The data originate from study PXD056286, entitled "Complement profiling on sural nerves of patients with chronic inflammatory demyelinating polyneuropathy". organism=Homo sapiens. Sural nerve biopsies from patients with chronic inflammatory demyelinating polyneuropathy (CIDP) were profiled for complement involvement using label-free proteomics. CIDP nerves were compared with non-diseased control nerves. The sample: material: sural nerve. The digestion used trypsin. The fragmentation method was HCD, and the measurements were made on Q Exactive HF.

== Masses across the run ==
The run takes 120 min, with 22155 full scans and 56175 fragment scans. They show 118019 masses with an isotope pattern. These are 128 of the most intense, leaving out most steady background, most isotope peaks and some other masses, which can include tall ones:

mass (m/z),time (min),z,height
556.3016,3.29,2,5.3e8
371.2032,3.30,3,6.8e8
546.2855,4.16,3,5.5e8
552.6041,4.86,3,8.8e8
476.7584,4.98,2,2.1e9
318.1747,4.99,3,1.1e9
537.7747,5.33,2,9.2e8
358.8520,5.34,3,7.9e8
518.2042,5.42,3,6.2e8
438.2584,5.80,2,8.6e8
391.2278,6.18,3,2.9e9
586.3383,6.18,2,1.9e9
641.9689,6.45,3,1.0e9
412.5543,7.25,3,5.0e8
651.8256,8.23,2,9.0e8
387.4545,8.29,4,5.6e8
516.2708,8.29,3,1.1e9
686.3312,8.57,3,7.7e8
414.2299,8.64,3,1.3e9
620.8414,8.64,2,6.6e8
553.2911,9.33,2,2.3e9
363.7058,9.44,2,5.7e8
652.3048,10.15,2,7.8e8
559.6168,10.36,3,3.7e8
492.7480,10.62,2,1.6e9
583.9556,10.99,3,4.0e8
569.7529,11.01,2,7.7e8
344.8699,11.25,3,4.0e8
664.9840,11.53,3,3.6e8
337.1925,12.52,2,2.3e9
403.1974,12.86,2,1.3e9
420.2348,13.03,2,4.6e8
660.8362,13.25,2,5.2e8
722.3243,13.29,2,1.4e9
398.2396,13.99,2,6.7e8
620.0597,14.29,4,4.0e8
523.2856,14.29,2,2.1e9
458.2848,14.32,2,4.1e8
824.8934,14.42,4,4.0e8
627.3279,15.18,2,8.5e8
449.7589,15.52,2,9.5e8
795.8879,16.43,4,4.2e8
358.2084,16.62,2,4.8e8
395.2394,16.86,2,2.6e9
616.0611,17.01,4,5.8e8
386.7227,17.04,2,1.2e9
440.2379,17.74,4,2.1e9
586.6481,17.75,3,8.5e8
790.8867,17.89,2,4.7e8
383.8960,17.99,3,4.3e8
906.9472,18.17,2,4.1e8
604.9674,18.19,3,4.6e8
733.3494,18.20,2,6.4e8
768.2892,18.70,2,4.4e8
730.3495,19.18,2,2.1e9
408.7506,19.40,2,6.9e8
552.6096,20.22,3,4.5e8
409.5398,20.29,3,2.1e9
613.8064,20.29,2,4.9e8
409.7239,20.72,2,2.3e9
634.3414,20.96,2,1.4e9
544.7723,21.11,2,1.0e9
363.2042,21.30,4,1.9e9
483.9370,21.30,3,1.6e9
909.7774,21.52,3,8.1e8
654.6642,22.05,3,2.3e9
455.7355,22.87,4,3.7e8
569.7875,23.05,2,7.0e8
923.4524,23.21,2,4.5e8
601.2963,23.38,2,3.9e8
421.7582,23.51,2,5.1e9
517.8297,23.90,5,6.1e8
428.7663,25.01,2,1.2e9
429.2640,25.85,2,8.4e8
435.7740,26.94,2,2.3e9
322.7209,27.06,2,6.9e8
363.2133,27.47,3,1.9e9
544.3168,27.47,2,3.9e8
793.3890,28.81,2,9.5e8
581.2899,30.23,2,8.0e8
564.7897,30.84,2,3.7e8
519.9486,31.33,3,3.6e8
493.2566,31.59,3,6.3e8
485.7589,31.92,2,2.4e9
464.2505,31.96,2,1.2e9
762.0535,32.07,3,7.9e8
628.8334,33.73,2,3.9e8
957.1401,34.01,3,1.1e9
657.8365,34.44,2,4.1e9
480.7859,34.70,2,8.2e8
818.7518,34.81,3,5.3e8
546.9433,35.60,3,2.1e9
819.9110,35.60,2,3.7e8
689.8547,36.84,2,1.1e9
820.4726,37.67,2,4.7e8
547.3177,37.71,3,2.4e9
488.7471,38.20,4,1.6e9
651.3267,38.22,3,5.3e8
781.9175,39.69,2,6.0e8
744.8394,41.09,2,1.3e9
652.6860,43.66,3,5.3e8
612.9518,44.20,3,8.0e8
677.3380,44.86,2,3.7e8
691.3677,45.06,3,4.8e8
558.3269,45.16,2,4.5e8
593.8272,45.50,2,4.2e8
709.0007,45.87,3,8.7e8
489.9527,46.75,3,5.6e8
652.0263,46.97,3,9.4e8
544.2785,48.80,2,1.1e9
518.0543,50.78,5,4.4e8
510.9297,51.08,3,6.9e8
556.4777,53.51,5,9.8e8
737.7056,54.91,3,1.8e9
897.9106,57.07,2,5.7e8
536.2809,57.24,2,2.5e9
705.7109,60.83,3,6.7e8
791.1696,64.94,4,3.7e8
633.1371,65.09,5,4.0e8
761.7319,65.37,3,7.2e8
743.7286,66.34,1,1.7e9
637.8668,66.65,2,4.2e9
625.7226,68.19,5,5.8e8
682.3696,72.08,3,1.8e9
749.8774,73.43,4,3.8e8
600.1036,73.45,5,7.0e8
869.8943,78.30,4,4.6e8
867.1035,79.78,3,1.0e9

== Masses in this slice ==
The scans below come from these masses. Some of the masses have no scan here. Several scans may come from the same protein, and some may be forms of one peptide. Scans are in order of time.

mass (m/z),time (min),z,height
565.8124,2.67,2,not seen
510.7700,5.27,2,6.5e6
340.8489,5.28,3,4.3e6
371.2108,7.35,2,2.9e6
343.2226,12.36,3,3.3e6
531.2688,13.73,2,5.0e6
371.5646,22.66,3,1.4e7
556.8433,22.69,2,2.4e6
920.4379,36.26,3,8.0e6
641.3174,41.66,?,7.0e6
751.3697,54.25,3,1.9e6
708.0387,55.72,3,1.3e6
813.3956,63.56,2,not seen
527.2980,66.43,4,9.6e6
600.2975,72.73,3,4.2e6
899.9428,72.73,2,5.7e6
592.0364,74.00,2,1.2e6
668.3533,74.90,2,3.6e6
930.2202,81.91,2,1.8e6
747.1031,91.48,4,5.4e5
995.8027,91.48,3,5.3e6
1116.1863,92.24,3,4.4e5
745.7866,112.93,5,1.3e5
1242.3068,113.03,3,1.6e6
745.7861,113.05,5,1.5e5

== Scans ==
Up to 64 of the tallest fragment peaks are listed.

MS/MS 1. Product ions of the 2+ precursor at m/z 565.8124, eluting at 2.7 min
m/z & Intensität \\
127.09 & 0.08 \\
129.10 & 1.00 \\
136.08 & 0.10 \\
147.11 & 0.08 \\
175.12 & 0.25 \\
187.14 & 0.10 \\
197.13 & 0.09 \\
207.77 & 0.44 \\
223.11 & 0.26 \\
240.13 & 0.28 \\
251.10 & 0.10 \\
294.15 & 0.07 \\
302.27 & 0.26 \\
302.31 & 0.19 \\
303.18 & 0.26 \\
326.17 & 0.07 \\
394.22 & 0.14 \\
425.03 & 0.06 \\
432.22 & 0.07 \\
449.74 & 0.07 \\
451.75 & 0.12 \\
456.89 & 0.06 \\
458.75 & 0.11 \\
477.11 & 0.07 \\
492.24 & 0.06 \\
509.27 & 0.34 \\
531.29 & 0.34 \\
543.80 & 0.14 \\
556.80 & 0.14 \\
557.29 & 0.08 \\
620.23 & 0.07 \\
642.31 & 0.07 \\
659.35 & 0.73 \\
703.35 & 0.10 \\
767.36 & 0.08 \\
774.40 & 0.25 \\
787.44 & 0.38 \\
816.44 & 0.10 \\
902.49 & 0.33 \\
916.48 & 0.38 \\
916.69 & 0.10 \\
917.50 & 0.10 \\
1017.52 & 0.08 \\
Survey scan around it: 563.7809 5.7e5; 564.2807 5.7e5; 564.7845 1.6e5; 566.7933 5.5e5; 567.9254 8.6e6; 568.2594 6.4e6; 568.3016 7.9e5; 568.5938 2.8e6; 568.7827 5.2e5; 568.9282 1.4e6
Ion assignments: 175.12 (y1 +R), 303.18 (y2 +Q), 432.22 (y3 +E), 531.29 (y4 +V), 659.35 (y5 +Q), 787.44 (y6 +K), 394.22 (y6++), 916.48 (y7 +E), 458.75 (y7++), 509.27 (y8++ +T), 449.74 (y7-H2O++), 197.13 (b2-H2O), 326.17 (b3-H2O), 187.14 (a2), 556.80 (parent-H2O++)
Shortlist:
1. LTEKQVEQR [0.99]
Protein: Integrin beta-4 (ITGB4, P16144)

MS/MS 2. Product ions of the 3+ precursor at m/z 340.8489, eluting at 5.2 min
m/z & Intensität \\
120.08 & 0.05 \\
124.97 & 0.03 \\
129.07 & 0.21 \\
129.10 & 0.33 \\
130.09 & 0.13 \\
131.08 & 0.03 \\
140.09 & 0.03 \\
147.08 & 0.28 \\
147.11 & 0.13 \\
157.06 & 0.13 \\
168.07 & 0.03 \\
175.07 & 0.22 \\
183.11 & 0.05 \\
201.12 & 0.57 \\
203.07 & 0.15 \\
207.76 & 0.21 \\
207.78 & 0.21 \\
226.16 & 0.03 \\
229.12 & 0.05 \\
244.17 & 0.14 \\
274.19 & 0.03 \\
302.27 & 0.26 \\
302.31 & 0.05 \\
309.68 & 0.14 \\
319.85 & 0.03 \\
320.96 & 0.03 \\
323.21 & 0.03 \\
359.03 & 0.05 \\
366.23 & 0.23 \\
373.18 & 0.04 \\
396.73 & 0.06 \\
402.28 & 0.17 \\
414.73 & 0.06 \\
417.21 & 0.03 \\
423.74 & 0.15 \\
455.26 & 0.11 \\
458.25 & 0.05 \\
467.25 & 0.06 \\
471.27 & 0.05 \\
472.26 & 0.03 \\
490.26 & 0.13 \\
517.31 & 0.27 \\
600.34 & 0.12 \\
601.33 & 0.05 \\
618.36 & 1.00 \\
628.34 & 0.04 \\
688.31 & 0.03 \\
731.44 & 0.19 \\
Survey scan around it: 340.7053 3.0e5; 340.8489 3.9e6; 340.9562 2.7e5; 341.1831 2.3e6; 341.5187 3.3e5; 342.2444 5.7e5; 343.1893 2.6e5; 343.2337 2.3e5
Ion assignments: 147.11 (y1 +K), 402.28 (y3 +RV), 517.31 (y4 +D), 618.36 (y5 +T), 309.68 (y5++), 731.44 (y6 +L), 366.23 (y6++), 423.74 (y7++ +D), 467.25 (y8++ +S), 175.07 (b2 +SS), 129.10 (y1-H2O), 130.09 (y1-NH3), 600.34 (y5-H2O), 601.33 (y5-NH3), 414.73 (y7-H2O++), 458.25 (y8-H2O++), 157.06 (b2-H2O), 147.08 (a2), 201.12 (internal DL-CO), 203.07 (internal SD), 229.12 (internal DL), 373.18 (internal TDR)
Shortlist:
1. SSDLTDRVK [0.99]
Protein: Aquaporin-1 (AQP1, P29972)

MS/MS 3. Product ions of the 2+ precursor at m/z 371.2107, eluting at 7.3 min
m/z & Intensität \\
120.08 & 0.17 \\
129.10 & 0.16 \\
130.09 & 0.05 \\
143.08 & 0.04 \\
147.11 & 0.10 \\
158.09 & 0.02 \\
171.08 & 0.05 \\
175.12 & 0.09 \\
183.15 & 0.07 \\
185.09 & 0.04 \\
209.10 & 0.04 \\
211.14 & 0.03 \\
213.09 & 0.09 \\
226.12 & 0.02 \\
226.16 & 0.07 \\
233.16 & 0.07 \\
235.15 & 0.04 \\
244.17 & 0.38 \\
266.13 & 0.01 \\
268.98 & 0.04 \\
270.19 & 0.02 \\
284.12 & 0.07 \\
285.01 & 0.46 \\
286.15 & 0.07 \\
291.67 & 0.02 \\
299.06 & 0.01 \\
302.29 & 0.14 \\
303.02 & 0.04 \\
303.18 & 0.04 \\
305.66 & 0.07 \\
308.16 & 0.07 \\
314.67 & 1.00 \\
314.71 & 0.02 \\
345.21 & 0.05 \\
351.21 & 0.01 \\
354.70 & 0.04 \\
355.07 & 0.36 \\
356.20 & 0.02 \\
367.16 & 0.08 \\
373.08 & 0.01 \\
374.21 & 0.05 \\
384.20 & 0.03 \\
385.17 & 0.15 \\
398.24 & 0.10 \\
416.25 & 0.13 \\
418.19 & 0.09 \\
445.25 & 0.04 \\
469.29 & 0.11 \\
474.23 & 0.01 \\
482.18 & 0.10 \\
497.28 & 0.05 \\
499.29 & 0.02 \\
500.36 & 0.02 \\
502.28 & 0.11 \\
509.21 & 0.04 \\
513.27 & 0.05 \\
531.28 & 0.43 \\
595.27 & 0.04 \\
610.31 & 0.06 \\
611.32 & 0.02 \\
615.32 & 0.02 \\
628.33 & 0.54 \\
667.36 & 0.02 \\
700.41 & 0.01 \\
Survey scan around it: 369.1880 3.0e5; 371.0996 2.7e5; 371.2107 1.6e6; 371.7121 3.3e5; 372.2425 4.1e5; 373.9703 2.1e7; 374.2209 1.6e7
Ion assignments: 147.11 (y1 +K), 244.17 (y2 +P), 531.28 (y5 +EAS), 628.33 (y6 +P), 314.67 (y6++), 211.14 (b2 +IP), 129.10 (y1-H2O), 130.09 (y1-NH3), 226.16 (y2-H2O), 513.27 (y5-H2O), 305.66 (y6-H2O++), 183.15 (a2), 185.09 (internal SP), 385.17 (internal PEAS)
Shortlist:
1. IPEASPK [0.75]
2. something else [0.25]
Protein: Ninein (NIN, Q8N4C6), if the peptide is right

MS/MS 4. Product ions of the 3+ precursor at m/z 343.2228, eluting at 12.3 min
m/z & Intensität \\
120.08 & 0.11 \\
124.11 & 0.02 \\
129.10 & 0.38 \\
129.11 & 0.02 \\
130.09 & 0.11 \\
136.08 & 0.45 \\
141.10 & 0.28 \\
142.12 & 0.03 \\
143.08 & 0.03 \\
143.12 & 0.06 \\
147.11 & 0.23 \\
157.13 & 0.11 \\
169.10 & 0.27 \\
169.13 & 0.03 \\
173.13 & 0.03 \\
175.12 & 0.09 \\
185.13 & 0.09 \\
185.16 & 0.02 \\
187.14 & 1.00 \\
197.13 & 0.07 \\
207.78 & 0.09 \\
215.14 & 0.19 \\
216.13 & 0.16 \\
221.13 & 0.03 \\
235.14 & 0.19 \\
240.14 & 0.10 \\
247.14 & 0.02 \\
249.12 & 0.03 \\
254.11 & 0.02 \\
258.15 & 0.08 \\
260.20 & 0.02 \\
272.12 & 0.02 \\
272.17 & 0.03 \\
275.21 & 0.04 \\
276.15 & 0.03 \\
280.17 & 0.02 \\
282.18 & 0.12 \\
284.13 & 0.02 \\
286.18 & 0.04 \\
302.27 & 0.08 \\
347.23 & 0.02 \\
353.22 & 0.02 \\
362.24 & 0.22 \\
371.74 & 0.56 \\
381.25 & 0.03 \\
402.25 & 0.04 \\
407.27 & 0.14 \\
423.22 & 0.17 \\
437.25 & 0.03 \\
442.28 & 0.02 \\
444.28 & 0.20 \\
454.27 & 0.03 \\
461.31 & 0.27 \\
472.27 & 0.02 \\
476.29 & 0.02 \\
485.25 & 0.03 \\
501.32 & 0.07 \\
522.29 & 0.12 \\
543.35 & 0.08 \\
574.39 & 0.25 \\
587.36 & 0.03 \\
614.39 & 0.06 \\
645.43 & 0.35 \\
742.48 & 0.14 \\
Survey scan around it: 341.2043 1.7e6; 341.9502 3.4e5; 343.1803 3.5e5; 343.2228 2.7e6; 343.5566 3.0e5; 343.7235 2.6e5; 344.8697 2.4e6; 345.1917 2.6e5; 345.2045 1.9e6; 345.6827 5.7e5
Ion assignments: 147.11 (y1 +K), 275.21 (y2 +K), 362.24 (y3 +S), 461.31 (y4 +V), 574.39 (y5 +L), 645.43 (y6 +A), 742.48 (y7 +P), 371.74 (y7++), 407.27 (y8++ +A), 215.14 (b2 +TI), 286.18 (b3 +A), 454.27 (b5 +PA), 129.10 (y1-H2O), 130.09 (y1-NH3), 444.28 (y4-NH3), 197.13 (b2-H2O), 187.14 (a2), 141.10 (internal AP-CO), 157.13 (internal IA-CO), 169.10 (internal AP), 185.13 (internal IA), 216.13 (internal SK), 240.14 (internal APA), 282.18 (internal IAP), 353.22 (internal IAPA), 381.25 (internal PALV)
Shortlist:
1. TIAPALVSKK [0.99]
Protein: Alpha-enolase (ENO1, P06733)

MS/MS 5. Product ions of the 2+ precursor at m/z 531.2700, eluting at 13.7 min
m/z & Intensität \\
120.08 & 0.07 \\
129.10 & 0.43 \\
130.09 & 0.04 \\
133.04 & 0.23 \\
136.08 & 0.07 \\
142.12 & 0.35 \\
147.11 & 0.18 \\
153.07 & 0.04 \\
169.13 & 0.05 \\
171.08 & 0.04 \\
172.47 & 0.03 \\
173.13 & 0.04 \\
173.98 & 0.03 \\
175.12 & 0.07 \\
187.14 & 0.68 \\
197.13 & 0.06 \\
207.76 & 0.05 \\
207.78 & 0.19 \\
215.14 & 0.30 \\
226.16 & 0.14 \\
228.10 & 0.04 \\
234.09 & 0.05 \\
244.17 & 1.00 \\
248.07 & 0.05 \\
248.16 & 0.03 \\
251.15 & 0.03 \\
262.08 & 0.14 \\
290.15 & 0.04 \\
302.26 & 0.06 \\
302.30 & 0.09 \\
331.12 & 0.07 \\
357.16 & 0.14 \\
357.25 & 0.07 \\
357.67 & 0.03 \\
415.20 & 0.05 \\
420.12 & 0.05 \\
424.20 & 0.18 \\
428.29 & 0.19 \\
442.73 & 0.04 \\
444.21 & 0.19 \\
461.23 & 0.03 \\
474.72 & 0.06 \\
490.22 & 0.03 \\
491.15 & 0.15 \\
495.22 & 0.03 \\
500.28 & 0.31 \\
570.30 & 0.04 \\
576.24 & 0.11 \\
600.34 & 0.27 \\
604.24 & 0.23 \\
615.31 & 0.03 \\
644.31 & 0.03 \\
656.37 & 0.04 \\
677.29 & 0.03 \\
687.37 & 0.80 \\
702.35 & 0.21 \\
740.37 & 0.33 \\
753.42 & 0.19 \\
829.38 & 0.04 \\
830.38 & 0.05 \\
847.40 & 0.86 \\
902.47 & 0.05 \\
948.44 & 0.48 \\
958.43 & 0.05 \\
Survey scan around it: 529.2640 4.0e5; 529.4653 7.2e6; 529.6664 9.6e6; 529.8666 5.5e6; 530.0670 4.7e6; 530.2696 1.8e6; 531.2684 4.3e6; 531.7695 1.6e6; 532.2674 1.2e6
Ion assignments: 147.11 (y1 +K), 244.17 (y2 +P), 357.25 (y3 +L), 428.29 (y4 +A), 600.34 (y6 +GD), 687.37 (y7 +S), 847.40 (y8 +C(+57.02)), 424.20 (y8++), 948.44 (y9 +T), 474.72 (y9++), 215.14 (b2 +IT), 129.10 (y1-H2O), 130.09 (y1-NH3), 226.16 (y2-H2O), 829.38 (y8-H2O), 415.20 (y8-H2O++), 197.13 (b2-H2O), 357.16 (b3-H2O), 187.14 (a2), 234.09 (internal TC(+57.02)-CO), 248.07 (internal C(+57.02)S), 262.08 (internal TC(+57.02)), 331.12 (internal SGDA), 420.12 (internal C(+57.02)SGD), 133.04 (immonium C(cam)), 830.38 (y8-H2O iso1)
Shortlist:
1. ITC(+57.02)SGDALPK [0.99]
Protein: Immunoglobulin lambda variable 3-10 (IGLV3-10, A0A075B6K4) (or a close relative)

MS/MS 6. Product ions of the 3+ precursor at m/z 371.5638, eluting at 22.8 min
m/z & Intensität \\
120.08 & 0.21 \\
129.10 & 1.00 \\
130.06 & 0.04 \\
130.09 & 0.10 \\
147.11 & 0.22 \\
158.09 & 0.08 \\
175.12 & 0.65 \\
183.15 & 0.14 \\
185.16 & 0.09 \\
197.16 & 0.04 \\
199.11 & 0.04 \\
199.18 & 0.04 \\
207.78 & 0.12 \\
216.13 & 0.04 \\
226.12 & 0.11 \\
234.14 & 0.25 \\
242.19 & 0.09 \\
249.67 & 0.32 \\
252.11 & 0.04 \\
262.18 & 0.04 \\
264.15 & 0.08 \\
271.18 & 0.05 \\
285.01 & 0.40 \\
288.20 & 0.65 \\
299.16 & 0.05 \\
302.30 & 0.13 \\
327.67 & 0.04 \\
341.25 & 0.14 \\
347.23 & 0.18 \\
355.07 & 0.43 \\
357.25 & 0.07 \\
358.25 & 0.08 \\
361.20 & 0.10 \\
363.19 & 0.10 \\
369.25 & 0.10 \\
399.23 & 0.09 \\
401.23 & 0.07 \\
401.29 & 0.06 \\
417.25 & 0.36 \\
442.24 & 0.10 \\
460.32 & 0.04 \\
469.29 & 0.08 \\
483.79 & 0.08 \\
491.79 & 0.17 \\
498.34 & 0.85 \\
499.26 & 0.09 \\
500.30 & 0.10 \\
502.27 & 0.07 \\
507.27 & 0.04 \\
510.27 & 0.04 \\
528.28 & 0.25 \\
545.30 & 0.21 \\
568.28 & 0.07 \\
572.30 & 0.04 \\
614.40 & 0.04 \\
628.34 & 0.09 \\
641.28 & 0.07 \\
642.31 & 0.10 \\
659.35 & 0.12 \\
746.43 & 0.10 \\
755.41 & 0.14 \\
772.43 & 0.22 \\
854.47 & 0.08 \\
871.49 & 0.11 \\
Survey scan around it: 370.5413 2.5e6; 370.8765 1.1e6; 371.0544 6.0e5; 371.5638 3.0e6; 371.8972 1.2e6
Ion assignments: 175.12 (y1 +R), 288.20 (y2 +L), 417.25 (y3 +E), 545.30 (y4 +Q), 659.35 (y5 +N), 772.43 (y6 +L), 871.49 (y7 +V), 500.30 (y8++ +K), 242.19 (b2 +IK), 341.25 (b3 +V), 158.09 (y1-NH3), 271.18 (y2-NH3), 399.23 (y3-H2O), 528.28 (y4-NH3), 264.15 (y4-H2O++), 642.31 (y5-NH3), 755.41 (y6-NH3), 854.47 (y7-NH3), 491.79 (y8-NH3++)
Shortlist:
1. IKVLNQELR [0.99]
Protein: Apolipoprotein D (APOD, P05090)

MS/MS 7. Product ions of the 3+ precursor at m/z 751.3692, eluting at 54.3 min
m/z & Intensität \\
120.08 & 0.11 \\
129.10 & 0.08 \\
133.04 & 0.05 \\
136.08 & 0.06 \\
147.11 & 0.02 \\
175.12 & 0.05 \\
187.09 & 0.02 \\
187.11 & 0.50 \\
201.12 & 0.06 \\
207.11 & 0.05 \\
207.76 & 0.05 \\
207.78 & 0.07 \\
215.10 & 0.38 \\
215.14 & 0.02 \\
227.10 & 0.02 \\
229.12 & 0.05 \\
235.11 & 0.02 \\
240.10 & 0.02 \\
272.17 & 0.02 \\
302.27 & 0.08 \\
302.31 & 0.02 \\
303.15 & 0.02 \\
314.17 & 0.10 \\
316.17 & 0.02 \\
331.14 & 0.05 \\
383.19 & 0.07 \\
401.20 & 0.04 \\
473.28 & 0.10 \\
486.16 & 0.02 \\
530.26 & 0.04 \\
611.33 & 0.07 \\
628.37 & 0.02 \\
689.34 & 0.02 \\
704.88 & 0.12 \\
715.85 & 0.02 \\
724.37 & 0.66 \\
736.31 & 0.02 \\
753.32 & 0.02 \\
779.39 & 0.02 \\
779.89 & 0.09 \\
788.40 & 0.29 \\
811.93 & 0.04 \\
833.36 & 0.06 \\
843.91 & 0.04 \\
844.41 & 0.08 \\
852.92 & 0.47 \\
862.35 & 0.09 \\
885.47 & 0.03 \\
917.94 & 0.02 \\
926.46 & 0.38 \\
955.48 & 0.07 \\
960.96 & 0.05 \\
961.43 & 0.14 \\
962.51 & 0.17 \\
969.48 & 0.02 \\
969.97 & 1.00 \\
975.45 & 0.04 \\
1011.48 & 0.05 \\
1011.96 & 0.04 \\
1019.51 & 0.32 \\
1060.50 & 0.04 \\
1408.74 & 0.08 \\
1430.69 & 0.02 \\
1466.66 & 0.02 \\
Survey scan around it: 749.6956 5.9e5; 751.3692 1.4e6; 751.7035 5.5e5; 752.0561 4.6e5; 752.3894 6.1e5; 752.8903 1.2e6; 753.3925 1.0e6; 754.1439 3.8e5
Ion assignments: 175.12 (y1 +R), 473.28 (y4 +QVA), 611.33 (y11++), 724.37 (y13++ +PE), 788.40 (y14++ +Q), 852.92 (y15++ +E), 926.46 (y16++ +F), 969.97 (y17++ +S), 1019.51 (y18++ +V), 215.10 (b2 +DV), 314.17 (b3 +V), 401.20 (b4 +S), 779.39 (y14-H2O++), 779.89 (y14-NH3++), 843.91 (y15-H2O++), 844.41 (y15-NH3++), 917.94 (y16-NH3++), 960.96 (y17-H2O++), 383.19 (b4-H2O), 530.26 (b5-H2O), 187.11 (a2), 207.11 (internal SF-CO), 227.10 (internal PE), 235.11 (internal SF), 120.08 (immonium F)
Shortlist:
1. DVVSFEQPEFSVSRGDQVAR [0.90]
Protein: Integrin beta-4 (ITGB4, P16144)

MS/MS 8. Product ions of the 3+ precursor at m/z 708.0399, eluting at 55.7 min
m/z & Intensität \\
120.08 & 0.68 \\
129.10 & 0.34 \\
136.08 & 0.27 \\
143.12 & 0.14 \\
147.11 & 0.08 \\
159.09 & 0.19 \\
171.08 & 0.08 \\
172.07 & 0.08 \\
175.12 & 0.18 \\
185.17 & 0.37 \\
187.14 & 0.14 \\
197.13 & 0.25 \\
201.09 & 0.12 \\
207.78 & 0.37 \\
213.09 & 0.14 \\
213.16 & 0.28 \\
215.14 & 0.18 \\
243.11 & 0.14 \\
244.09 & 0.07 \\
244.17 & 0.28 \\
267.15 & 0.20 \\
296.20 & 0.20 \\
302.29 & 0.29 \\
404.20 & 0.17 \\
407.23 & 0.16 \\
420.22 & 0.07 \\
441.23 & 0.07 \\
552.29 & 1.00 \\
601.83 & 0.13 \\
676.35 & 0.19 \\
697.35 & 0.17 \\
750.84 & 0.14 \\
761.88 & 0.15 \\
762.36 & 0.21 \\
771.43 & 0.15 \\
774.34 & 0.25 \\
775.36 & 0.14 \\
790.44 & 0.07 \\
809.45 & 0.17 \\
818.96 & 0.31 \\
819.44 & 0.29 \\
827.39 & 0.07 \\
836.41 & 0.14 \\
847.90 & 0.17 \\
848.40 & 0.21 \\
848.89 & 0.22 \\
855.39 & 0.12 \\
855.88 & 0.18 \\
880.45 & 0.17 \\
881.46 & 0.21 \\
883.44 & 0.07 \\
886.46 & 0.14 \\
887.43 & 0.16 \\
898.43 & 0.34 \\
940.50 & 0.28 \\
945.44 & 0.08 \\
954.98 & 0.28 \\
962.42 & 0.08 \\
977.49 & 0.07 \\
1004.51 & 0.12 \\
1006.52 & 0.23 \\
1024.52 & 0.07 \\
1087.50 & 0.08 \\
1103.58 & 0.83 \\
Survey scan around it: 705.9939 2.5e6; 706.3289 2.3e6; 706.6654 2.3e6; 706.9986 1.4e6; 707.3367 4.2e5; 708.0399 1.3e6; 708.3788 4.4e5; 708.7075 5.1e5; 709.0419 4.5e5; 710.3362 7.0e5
Ion assignments: 147.11 (y1 +K), 244.17 (y2 +P), 771.43 (y7), 790.44 (y14++), 818.96 (y15++ +G), 940.50 (y17++ +GW), 172.07 (b2 +NG), 243.11 (b3 +A), 676.35 (b13++), 129.10 (y1-H2O), 159.09 (immonium W)
Shortlist:
1. NGAGWGPEREAIINLATQPK [0.90]
Protein: Integrin beta-4 (ITGB4, P16144)

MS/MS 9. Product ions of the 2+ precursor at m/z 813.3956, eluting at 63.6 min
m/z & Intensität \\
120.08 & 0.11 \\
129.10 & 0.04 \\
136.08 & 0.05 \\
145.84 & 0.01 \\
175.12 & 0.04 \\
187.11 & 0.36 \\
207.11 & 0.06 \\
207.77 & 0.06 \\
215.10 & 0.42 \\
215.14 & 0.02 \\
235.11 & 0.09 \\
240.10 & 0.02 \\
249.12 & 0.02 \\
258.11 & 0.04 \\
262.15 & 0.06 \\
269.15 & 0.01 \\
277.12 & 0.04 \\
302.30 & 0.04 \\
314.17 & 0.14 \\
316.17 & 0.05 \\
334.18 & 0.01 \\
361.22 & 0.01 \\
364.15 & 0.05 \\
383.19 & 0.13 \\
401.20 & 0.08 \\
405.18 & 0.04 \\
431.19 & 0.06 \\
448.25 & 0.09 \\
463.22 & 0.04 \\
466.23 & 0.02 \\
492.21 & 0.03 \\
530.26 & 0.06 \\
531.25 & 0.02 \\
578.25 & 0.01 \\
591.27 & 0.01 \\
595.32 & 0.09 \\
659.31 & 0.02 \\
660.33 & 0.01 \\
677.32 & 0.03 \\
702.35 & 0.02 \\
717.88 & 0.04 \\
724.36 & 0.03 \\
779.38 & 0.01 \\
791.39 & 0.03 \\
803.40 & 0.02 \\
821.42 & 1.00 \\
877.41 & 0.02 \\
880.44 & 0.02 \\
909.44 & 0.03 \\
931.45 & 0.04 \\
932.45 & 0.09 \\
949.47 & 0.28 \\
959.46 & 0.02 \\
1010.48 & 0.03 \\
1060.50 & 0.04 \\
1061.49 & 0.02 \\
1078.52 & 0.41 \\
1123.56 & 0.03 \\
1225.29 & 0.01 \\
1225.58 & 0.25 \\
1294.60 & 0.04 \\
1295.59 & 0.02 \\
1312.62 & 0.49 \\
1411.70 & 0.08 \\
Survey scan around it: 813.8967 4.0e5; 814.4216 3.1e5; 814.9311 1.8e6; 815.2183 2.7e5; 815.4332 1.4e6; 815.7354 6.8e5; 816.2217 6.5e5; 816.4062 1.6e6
Compared with scan 7, this peptide measures about 626.31 Da lighter. Recurring here: that scan's b2, b3, b4 and y1.
Ion assignments: 175.12 (y1 +R), 262.15 (y2 +S), 361.22 (y3 +V), 448.25 (y4 +S), 595.32 (y5 +F), 724.36 (y6 +E), 821.42 (y7 +P), 949.47 (y8 +Q), 1078.52 (y9 +E), 1225.58 (y10 +F), 1312.62 (y11 +S), 1411.70 (y12 +V), 215.10 (b2 +DV), 314.17 (b3 +V), 401.20 (b4 +S), 803.40 (y7-H2O), 931.45 (y8-H2O), 932.45 (y8-NH3), 466.23 (y8-H2O++), 1060.50 (y9-H2O), 1061.49 (y9-NH3), 531.25 (y9-NH3++), 1294.60 (y11-H2O), 1295.59 (y11-NH3), 383.19 (b4-H2O), 530.26 (b5-H2O), 659.31 (b6-H2O), 187.11 (a2), 207.11 (internal SF-CO), 235.11 (internal SF), 240.10 (internal EQ-H2O), 249.12 (internal FE-CO), 258.11 (internal EQ), 277.12 (internal FE), 316.17 (internal VSF-H2O), 334.18 (internal VSF), 364.15 (internal SFE), 405.18 (internal FEQ), 463.22 (internal VSFE), 492.21 (internal SFEQ), 120.08 (immonium F)
Shortlist:
1. DVVSFEQPEFSVSR [0.99]
Protein: Integrin beta-4 (ITGB4, P16144)

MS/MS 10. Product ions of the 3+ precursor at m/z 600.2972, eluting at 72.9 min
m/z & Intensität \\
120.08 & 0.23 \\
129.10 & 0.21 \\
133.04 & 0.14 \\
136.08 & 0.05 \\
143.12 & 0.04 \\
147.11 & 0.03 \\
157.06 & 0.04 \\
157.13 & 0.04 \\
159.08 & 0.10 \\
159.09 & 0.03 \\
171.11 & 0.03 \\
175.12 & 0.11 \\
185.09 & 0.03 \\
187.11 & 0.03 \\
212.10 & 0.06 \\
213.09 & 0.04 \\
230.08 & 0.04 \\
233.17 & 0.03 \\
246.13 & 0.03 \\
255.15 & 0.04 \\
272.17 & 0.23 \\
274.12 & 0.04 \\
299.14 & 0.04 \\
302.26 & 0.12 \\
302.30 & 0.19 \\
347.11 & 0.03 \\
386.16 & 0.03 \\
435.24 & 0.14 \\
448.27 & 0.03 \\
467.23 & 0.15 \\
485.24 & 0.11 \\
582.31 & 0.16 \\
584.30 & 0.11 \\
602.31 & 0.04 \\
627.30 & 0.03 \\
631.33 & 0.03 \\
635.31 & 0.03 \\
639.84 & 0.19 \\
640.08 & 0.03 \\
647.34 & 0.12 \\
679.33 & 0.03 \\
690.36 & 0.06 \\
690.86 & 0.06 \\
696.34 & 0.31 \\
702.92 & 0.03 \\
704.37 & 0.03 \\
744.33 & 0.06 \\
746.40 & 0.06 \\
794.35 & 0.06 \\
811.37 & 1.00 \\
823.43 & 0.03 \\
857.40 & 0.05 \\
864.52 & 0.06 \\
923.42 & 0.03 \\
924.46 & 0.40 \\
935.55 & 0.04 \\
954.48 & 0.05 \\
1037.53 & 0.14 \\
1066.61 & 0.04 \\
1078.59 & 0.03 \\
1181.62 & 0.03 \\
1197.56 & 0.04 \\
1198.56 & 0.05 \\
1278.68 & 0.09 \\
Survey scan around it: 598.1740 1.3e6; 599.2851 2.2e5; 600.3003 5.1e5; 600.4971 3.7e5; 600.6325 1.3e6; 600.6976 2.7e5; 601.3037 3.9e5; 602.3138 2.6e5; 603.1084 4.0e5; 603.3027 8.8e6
Ion assignments: 175.12 (y1 +R), 272.17 (y2 +P), 435.24 (y3 +Y), 582.31 (y4 +F), 696.34 (y5 +N), 811.37 (y6 +N(+0.98)), 924.46 (y7 +L), 1037.53 (y8 +L), 1197.56 (y9 +C(+57.02)), 602.31 (b7), 255.15 (y2-NH3), 794.35 (y6-NH3), 299.14 (b4-H2O), 386.16 (b5-H2O), 485.24 (b6-H2O), 584.30 (b7-H2O), 744.33 (b8-H2O), 857.40 (b9-H2O), 159.08 (internal GT), 187.11 (internal SV), 230.08 (internal N(+0.98)N), 246.13 (internal C(+57.02)L-CO), 274.12 (internal C(+57.02)L), 120.08 (immonium F), 133.04 (immonium C(cam)), 136.08 (immonium Y), 1198.56 (y9 iso1)
Shortlist:
1. SGTASVVC(+57.02)LLN(+0.98)NFYPR [0.98]
Protein: Immunoglobulin kappa light chain (P0DOX7) (or a close relative)

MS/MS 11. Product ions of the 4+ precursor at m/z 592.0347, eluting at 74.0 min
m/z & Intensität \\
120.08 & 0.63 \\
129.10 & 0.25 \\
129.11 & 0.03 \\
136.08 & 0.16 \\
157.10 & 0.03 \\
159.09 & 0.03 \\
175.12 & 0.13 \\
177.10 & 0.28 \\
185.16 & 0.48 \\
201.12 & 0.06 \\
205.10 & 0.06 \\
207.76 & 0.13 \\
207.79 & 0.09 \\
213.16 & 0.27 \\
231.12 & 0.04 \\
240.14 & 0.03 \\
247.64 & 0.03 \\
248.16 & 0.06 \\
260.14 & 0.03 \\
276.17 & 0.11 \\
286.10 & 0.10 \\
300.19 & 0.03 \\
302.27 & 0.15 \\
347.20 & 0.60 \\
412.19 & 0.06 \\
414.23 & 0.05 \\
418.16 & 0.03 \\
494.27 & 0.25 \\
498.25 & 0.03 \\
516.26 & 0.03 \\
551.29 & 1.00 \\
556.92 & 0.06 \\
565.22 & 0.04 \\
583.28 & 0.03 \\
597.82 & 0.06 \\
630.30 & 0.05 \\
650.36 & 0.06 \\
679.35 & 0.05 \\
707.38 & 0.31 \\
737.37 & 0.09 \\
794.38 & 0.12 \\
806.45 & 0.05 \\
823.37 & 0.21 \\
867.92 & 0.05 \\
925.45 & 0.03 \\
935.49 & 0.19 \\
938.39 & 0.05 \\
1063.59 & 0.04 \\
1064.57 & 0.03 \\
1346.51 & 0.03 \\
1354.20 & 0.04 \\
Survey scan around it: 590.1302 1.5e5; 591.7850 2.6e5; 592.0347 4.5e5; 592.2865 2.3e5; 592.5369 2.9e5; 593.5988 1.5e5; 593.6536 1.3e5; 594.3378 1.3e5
Ion assignments: 175.12 (y1 +R), 276.17 (y2 +T), 347.20 (y3 +A), 494.27 (y4 +F), 247.64 (y4++), 551.29 (y5 +G), 650.36 (y6 +V), 707.38 (y7 +G), 806.45 (y8 +V), 935.49 (y9 +E), 1063.59 (y10 +K), 597.82 (y11++ +M), 679.35 (y12++ +Y), 794.38 (y14++ +DD), 867.92 (y15++ +F), 213.16 (b2 +LV), 300.19 (b3 +S), 516.26 (b5 +SE), 630.30 (b6 +N), 498.25 (b5-H2O), 185.16 (a2), 129.10 (internal VG-CO), 157.10 (internal VG), 177.10 (internal GF-CO), 205.10 (internal GF), 260.14 (internal MK), 418.16 (internal SSEN), 120.08 (immonium F), 129.11 (immonium R), 136.08 (immonium Y)
Shortlist:
1. LVSSENFDDYMKEVGVGFATR with an M+1 precursor [0.99]
Protein: Fatty acid-binding protein, adipocyte (FABP4, P15090)

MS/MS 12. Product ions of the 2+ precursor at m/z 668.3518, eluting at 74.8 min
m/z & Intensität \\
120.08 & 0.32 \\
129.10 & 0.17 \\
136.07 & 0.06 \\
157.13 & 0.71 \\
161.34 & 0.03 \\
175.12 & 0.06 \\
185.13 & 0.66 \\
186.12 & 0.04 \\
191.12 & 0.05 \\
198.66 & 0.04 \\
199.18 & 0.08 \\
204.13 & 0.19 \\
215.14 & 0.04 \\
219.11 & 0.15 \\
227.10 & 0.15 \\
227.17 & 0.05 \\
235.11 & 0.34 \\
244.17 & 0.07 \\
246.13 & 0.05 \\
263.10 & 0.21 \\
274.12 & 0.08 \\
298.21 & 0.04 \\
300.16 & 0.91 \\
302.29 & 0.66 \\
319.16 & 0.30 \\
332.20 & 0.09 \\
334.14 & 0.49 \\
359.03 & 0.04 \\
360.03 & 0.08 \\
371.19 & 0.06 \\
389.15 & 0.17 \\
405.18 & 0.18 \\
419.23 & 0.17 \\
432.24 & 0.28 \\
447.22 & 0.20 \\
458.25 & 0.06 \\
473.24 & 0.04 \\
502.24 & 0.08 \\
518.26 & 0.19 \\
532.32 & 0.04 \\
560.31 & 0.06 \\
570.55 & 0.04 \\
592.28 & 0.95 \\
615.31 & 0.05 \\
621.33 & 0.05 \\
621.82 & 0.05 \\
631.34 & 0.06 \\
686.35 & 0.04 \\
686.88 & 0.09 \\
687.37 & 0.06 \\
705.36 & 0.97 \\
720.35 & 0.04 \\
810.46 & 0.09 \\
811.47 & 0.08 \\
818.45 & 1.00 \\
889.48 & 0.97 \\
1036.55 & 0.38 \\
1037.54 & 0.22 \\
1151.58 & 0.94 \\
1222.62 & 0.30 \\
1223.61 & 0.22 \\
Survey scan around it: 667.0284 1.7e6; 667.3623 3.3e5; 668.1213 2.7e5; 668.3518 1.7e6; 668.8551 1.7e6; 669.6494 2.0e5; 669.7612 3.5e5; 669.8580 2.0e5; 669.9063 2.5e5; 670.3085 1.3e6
Ion assignments: 204.13 (y2 +GK), 319.16 (y3 +D), 432.24 (y4 +L), 592.28 (y5 +C(+57.02)), 705.36 (y6 +L), 818.45 (y7 +L), 889.48 (y8 +A), 1036.55 (y9 +F), 1151.58 (y10 +D), 1222.62 (y11 +A), 185.13 (b2 +LA), 300.16 (b3 +D), 447.22 (b4 +F), 518.26 (b5 +A), 631.34 (b6 +L), 129.10 (y1-H2O), 186.12 (y2-H2O), 157.13 (a2), 419.23 (a4), 191.12 (internal FA-CO), 199.18 (internal LL-CO), 219.11 (internal FA), 227.17 (internal LL), 235.11 (internal DF-CO), 246.13 (internal LC(+57.02)-CO), 263.10 (internal DF), 274.12 (internal LC(+57.02)), 298.21 (internal ALL), 332.20 (internal FAL), 334.14 (internal ADF), 389.15 (internal C(+57.02)LD), 405.18 (internal ADFA), 458.25 (internal ALLC(+57.02)), 502.24 (internal LC(+57.02)LD), 120.08 (immonium F)
Shortlist:
1. LADFALLC(+57.02)LDGK [0.99]
Protein: Lactotransferrin (LTF, P02788)

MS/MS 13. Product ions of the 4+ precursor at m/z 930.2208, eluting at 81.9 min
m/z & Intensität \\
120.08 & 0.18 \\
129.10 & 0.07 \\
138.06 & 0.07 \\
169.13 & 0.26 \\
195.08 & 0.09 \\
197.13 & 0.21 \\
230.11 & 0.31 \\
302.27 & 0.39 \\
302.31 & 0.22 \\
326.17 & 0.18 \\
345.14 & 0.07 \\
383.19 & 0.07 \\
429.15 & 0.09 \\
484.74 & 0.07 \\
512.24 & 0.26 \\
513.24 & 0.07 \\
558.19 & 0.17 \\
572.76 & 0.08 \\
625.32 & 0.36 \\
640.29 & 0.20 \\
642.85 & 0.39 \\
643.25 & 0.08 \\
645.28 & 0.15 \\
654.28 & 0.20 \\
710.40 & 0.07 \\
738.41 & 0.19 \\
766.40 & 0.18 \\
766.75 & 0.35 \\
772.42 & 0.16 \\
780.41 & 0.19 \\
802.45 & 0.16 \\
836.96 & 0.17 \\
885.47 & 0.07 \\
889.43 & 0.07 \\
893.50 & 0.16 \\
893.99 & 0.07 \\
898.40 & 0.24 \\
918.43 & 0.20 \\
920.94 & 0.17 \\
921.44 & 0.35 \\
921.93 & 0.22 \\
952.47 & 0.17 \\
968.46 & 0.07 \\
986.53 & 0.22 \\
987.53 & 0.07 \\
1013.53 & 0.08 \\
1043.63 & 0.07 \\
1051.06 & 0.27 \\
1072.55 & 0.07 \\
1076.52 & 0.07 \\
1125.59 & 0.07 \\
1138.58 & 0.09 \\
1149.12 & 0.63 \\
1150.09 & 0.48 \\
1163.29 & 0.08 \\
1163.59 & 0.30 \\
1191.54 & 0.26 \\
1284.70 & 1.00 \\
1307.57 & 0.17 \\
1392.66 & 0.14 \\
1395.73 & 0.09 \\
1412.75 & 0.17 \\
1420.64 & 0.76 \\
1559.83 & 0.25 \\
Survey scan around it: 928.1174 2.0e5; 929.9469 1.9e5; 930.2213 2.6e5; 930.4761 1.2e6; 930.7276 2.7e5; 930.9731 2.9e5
Ion assignments: 1284.70 (y11), 642.85 (y11++), 1412.75 (y12 +Q), 1559.83 (y13 +F), 780.41 (y13++), 836.96 (y14++ +L), 893.50 (y15++ +L), 986.53 (y17++ +GE), 1051.06 (y18++ +E), 1149.12 (y20++ +PV), 766.40 (y20+++), 230.11 (b2 +TQ), 345.14 (b3 +D), 572.76 (b11++), 1307.57 (b12 +Y), 654.28 (b12++), 1420.64 (b13 +I), 129.10 (y1-H2O), 1395.73 (y12-NH3), 645.28 (b12-H2O++), 1392.66 (a13), 169.13 (internal PV-CO), 197.13 (internal PV), 326.17 (internal PVE), 383.19 (internal PVEG), 512.24 (internal PVEGE), 625.32 (internal PVEGEL), 120.08 (immonium F)
Shortlist:
1. TQDGTAQGNRDYIPVEGELLFQPGEAWKELQVK with an M+1 precursor [0.90]
Protein: Integrin beta-4 (ITGB4, P16144)

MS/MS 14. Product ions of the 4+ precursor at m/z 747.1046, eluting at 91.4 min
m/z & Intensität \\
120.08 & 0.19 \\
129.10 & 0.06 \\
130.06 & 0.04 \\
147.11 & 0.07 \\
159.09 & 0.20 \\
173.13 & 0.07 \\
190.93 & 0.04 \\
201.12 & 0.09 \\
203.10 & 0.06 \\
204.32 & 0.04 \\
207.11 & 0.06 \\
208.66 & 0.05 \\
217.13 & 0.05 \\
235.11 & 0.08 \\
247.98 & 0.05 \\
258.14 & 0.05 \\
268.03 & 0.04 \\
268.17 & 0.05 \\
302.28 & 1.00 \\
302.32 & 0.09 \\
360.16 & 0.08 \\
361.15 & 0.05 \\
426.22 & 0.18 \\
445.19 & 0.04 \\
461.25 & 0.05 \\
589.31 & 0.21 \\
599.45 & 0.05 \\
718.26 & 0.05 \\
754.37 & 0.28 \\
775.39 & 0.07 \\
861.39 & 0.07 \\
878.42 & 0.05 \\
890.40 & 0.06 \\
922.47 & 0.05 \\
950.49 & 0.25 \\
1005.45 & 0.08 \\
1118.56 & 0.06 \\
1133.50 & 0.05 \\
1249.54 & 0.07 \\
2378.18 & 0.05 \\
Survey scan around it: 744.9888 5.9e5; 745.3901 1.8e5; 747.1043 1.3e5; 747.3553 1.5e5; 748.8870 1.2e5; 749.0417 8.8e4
Ion assignments: 147.11 (y1 +K), 461.25 (y3 +WQ), 589.31 (y5 +GA), 775.39 (y6 +W), 1005.45 (y8 +DD), 1133.50 (y9 +Q), 235.11 (b2 +SF), 754.37 (b6), 426.22 (b7++ +P), 950.49 (b8 +V), 129.10 (y1-H2O), 258.14 (y2-NH3), 207.11 (a2), 173.13 (internal SI-CO), 201.12 (internal SI), 360.16 (internal DPF), 718.26 (internal PFDQDD), 120.08 (immonium F), 159.09 (immonium W)
Shortlist:
1. SFIKDYPVVSIEDPFDQDDWGAWQK [0.90]
Protein: Alpha-enolase (ENO1, P06733)

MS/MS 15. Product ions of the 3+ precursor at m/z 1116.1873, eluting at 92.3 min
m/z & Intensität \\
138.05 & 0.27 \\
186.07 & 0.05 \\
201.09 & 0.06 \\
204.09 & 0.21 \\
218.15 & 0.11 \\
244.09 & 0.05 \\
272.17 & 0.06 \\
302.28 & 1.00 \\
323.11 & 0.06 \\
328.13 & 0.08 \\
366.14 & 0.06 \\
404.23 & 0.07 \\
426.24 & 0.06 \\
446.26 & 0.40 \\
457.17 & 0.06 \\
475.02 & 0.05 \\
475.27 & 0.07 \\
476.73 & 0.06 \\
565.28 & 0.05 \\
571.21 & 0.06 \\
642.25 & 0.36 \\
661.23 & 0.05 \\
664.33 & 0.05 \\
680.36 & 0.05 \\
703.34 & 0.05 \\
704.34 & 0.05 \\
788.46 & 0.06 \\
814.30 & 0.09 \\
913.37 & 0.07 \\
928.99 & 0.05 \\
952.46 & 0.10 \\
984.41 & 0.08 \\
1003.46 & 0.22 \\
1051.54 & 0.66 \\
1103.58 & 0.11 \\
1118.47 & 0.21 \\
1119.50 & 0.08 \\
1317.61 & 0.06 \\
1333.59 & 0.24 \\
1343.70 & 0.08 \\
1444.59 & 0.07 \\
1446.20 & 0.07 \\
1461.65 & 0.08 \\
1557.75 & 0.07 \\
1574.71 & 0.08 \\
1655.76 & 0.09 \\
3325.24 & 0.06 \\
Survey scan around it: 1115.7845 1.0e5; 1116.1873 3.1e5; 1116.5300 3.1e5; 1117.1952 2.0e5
Ion assignments: 218.15 (y2 +AK), 404.23 (y3 +W), 475.27 (y4 +A), 1003.46 (y9), 1118.47 (y10 +D), 1333.59 (y12 +NT), 1461.65 (y13 +Q), 1574.71 (y14 +L), 328.13 (b3 +C(+39.99)LA), 457.17 (b4 +E), 571.21 (b5 +N), 642.25 (b6 +A), 814.30 (b8 +GD), 913.37 (b9 +V), 984.41 (b10 +A), 1444.59 (y13-NH3), 1655.76 (b16-H2O), 244.09 (internal AGD)
Shortlist:
1. C(+39.99)LAENAGDVAFVKDVTVLQNTDGNNNEAWAK [0.70]
2. something else [0.30]
Protein: Lactotransferrin (LTF, P02788), if the peptide is right

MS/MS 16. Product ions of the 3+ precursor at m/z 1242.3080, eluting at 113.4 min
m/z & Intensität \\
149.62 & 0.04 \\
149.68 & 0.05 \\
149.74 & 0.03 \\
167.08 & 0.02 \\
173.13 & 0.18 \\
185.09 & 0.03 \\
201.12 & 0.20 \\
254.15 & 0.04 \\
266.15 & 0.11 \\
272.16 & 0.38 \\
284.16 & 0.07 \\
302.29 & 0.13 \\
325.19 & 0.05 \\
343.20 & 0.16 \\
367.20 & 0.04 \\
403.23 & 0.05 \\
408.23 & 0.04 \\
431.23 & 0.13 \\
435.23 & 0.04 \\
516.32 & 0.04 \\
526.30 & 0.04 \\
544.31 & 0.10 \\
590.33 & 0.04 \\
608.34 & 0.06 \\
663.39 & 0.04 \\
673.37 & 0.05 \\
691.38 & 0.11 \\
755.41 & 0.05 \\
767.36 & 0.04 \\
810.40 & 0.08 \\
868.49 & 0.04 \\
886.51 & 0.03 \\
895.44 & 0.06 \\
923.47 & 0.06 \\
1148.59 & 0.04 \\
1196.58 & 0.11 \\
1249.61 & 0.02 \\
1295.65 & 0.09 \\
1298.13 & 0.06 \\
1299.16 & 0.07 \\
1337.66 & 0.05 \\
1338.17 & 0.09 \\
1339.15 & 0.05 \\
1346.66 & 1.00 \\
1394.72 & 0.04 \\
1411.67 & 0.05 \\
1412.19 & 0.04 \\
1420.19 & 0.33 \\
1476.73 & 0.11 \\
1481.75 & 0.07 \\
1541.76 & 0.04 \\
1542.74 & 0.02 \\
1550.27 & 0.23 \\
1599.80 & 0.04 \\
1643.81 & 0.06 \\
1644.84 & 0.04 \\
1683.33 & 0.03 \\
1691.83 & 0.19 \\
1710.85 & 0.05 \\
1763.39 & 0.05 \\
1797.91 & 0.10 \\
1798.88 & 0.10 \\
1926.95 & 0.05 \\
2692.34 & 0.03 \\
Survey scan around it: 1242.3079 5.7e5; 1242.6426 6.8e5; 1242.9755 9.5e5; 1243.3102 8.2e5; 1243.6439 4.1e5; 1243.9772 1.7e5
Ion assignments: 435.23 (y3 +YPR), 810.40 (y6 +NNF), 923.47 (y7 +L), 1196.58 (y9 +C(+57.02)L), 1295.65 (y10 +V), 1394.72 (y11 +V), 1481.75 (y12 +S), 1710.85 (y15 +GTA), 1797.91 (y16 +S), 1148.59 (y20++), 1249.61 (y22++ +SD), 1298.13 (y23++ +P), 2692.34 (y24 +P), 1346.66 (y24++), 1420.19 (y25++ +F), 1476.73 (y26++ +I), 1550.27 (y27++ +F), 1599.80 (y28++ +V), 1691.83 (y30++ +PS), 201.12 (b2 +TV), 272.16 (b3 +A), 343.20 (b4 +A), 886.51 (b9), 1337.66 (y24-H2O++), 1338.17 (y24-NH3++), 1411.67 (y25-NH3++), 1541.76 (y27-NH3++), 1683.33 (y30-NH3++), 254.15 (b3-H2O), 325.19 (b4-H2O), 608.34 (b7-H2O), 755.41 (b8-H2O), 868.49 (b9-H2O), 173.13 (a2), 167.08 (internal PS-H2O), 185.09 (internal PS), 266.15 (internal PSV-H2O), 284.16 (internal PSV), 408.23 (internal FIF), 544.31 (internal PSVFI), 691.38 (internal PSVFIF)
Shortlist:
1. TVAAPSVFIFPPSDEQLKSGTASVVC(+57.02)LLNNFYPR [0.99]
Protein: Immunoglobulin kappa light chain (P0DOX7) (or a close relative)

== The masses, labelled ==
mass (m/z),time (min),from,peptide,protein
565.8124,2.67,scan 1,LTEKQVEQR,ITGB4
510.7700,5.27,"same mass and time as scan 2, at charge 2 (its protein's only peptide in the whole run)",SSDLTDRVK,AQP1 (rests on one peptide)
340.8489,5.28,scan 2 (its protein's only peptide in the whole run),SSDLTDRVK,AQP1 (rests on one peptide)
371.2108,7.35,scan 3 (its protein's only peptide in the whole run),IPEASPK (uncertain),"NIN, if the peptide is right (rests on one peptide)"
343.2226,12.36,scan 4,TIAPALVSKK,ENO1
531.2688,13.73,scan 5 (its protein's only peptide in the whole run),ITC(+57.02)SGDALPK,IGLV3-10 (or a close relative) (rests on one peptide)
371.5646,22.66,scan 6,IKVLNQELR,APOD
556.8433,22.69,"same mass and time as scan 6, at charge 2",IKVLNQELR,APOD
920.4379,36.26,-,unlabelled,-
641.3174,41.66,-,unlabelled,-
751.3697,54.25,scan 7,DVVSFEQPEFSVSRGDQVAR,ITGB4
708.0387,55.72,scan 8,NGAGWGPEREAIINLATQPK,ITGB4
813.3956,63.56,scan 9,DVVSFEQPEFSVSR,ITGB4
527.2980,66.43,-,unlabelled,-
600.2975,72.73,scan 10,SGTASVVC(+57.02)LLN(+0.98)NFYPR,Immunoglobulin kappa light chain (P0DOX7) (or a close relative)
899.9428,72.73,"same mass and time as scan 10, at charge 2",SGTASVVC(+57.02)LLN(+0.98)NFYPR,Immunoglobulin kappa light chain (P0DOX7) (or a close relative)
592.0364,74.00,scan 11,LVSSENFDDYMKEVGVGFATR with an M+1 precursor,FABP4
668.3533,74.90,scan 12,LADFALLC(+57.02)LDGK,LTF
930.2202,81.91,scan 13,TQDGTAQGNRDYIPVEGELLFQPGEAWKELQVK with an M+1 precursor,ITGB4
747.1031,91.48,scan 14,SFIKDYPVVSIEDPFDQDDWGAWQK,ENO1
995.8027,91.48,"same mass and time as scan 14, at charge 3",SFIKDYPVVSIEDPFDQDDWGAWQK,ENO1
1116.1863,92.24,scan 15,C(+39.99)LAENAGDVAFVKDVTVLQNTDGNNNEAWAK (uncertain),"LTF, if the peptide is right"
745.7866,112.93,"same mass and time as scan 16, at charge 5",TVAAPSVFIFPPSDEQLKSGTASVVC(+57.02)LLNNFYPR,Immunoglobulin kappa light chain (P0DOX7) (or a close relative)
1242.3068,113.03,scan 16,TVAAPSVFIFPPSDEQLKSGTASVVC(+57.02)LLNNFYPR,Immunoglobulin kappa light chain (P0DOX7) (or a close relative)
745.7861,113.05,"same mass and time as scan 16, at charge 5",TVAAPSVFIFPPSDEQLKSGTASVVC(+57.02)LLNNFYPR,Immunoglobulin kappa light chain (P0DOX7) (or a close relative)

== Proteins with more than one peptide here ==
- Scans 1, 7, 8, 9 and 13: 5 peptides of Integrin beta-4 (ITGB4, P16144). These scans cover residues 901-909, 990-1009, 1028-1060 and 1302-1321 of its 1822 residues.
- Scans 4 and 14: 2 peptides of Alpha-enolase (ENO1, P06733). These scans cover residues 72-81 and 282-306 of its 434 residues.
- Scans 10 and 16: 2 peptides of Immunoglobulin kappa light chain (P0DOX7). These scans cover residues 109-142 of its 214 residues. Each could also come from a close relative.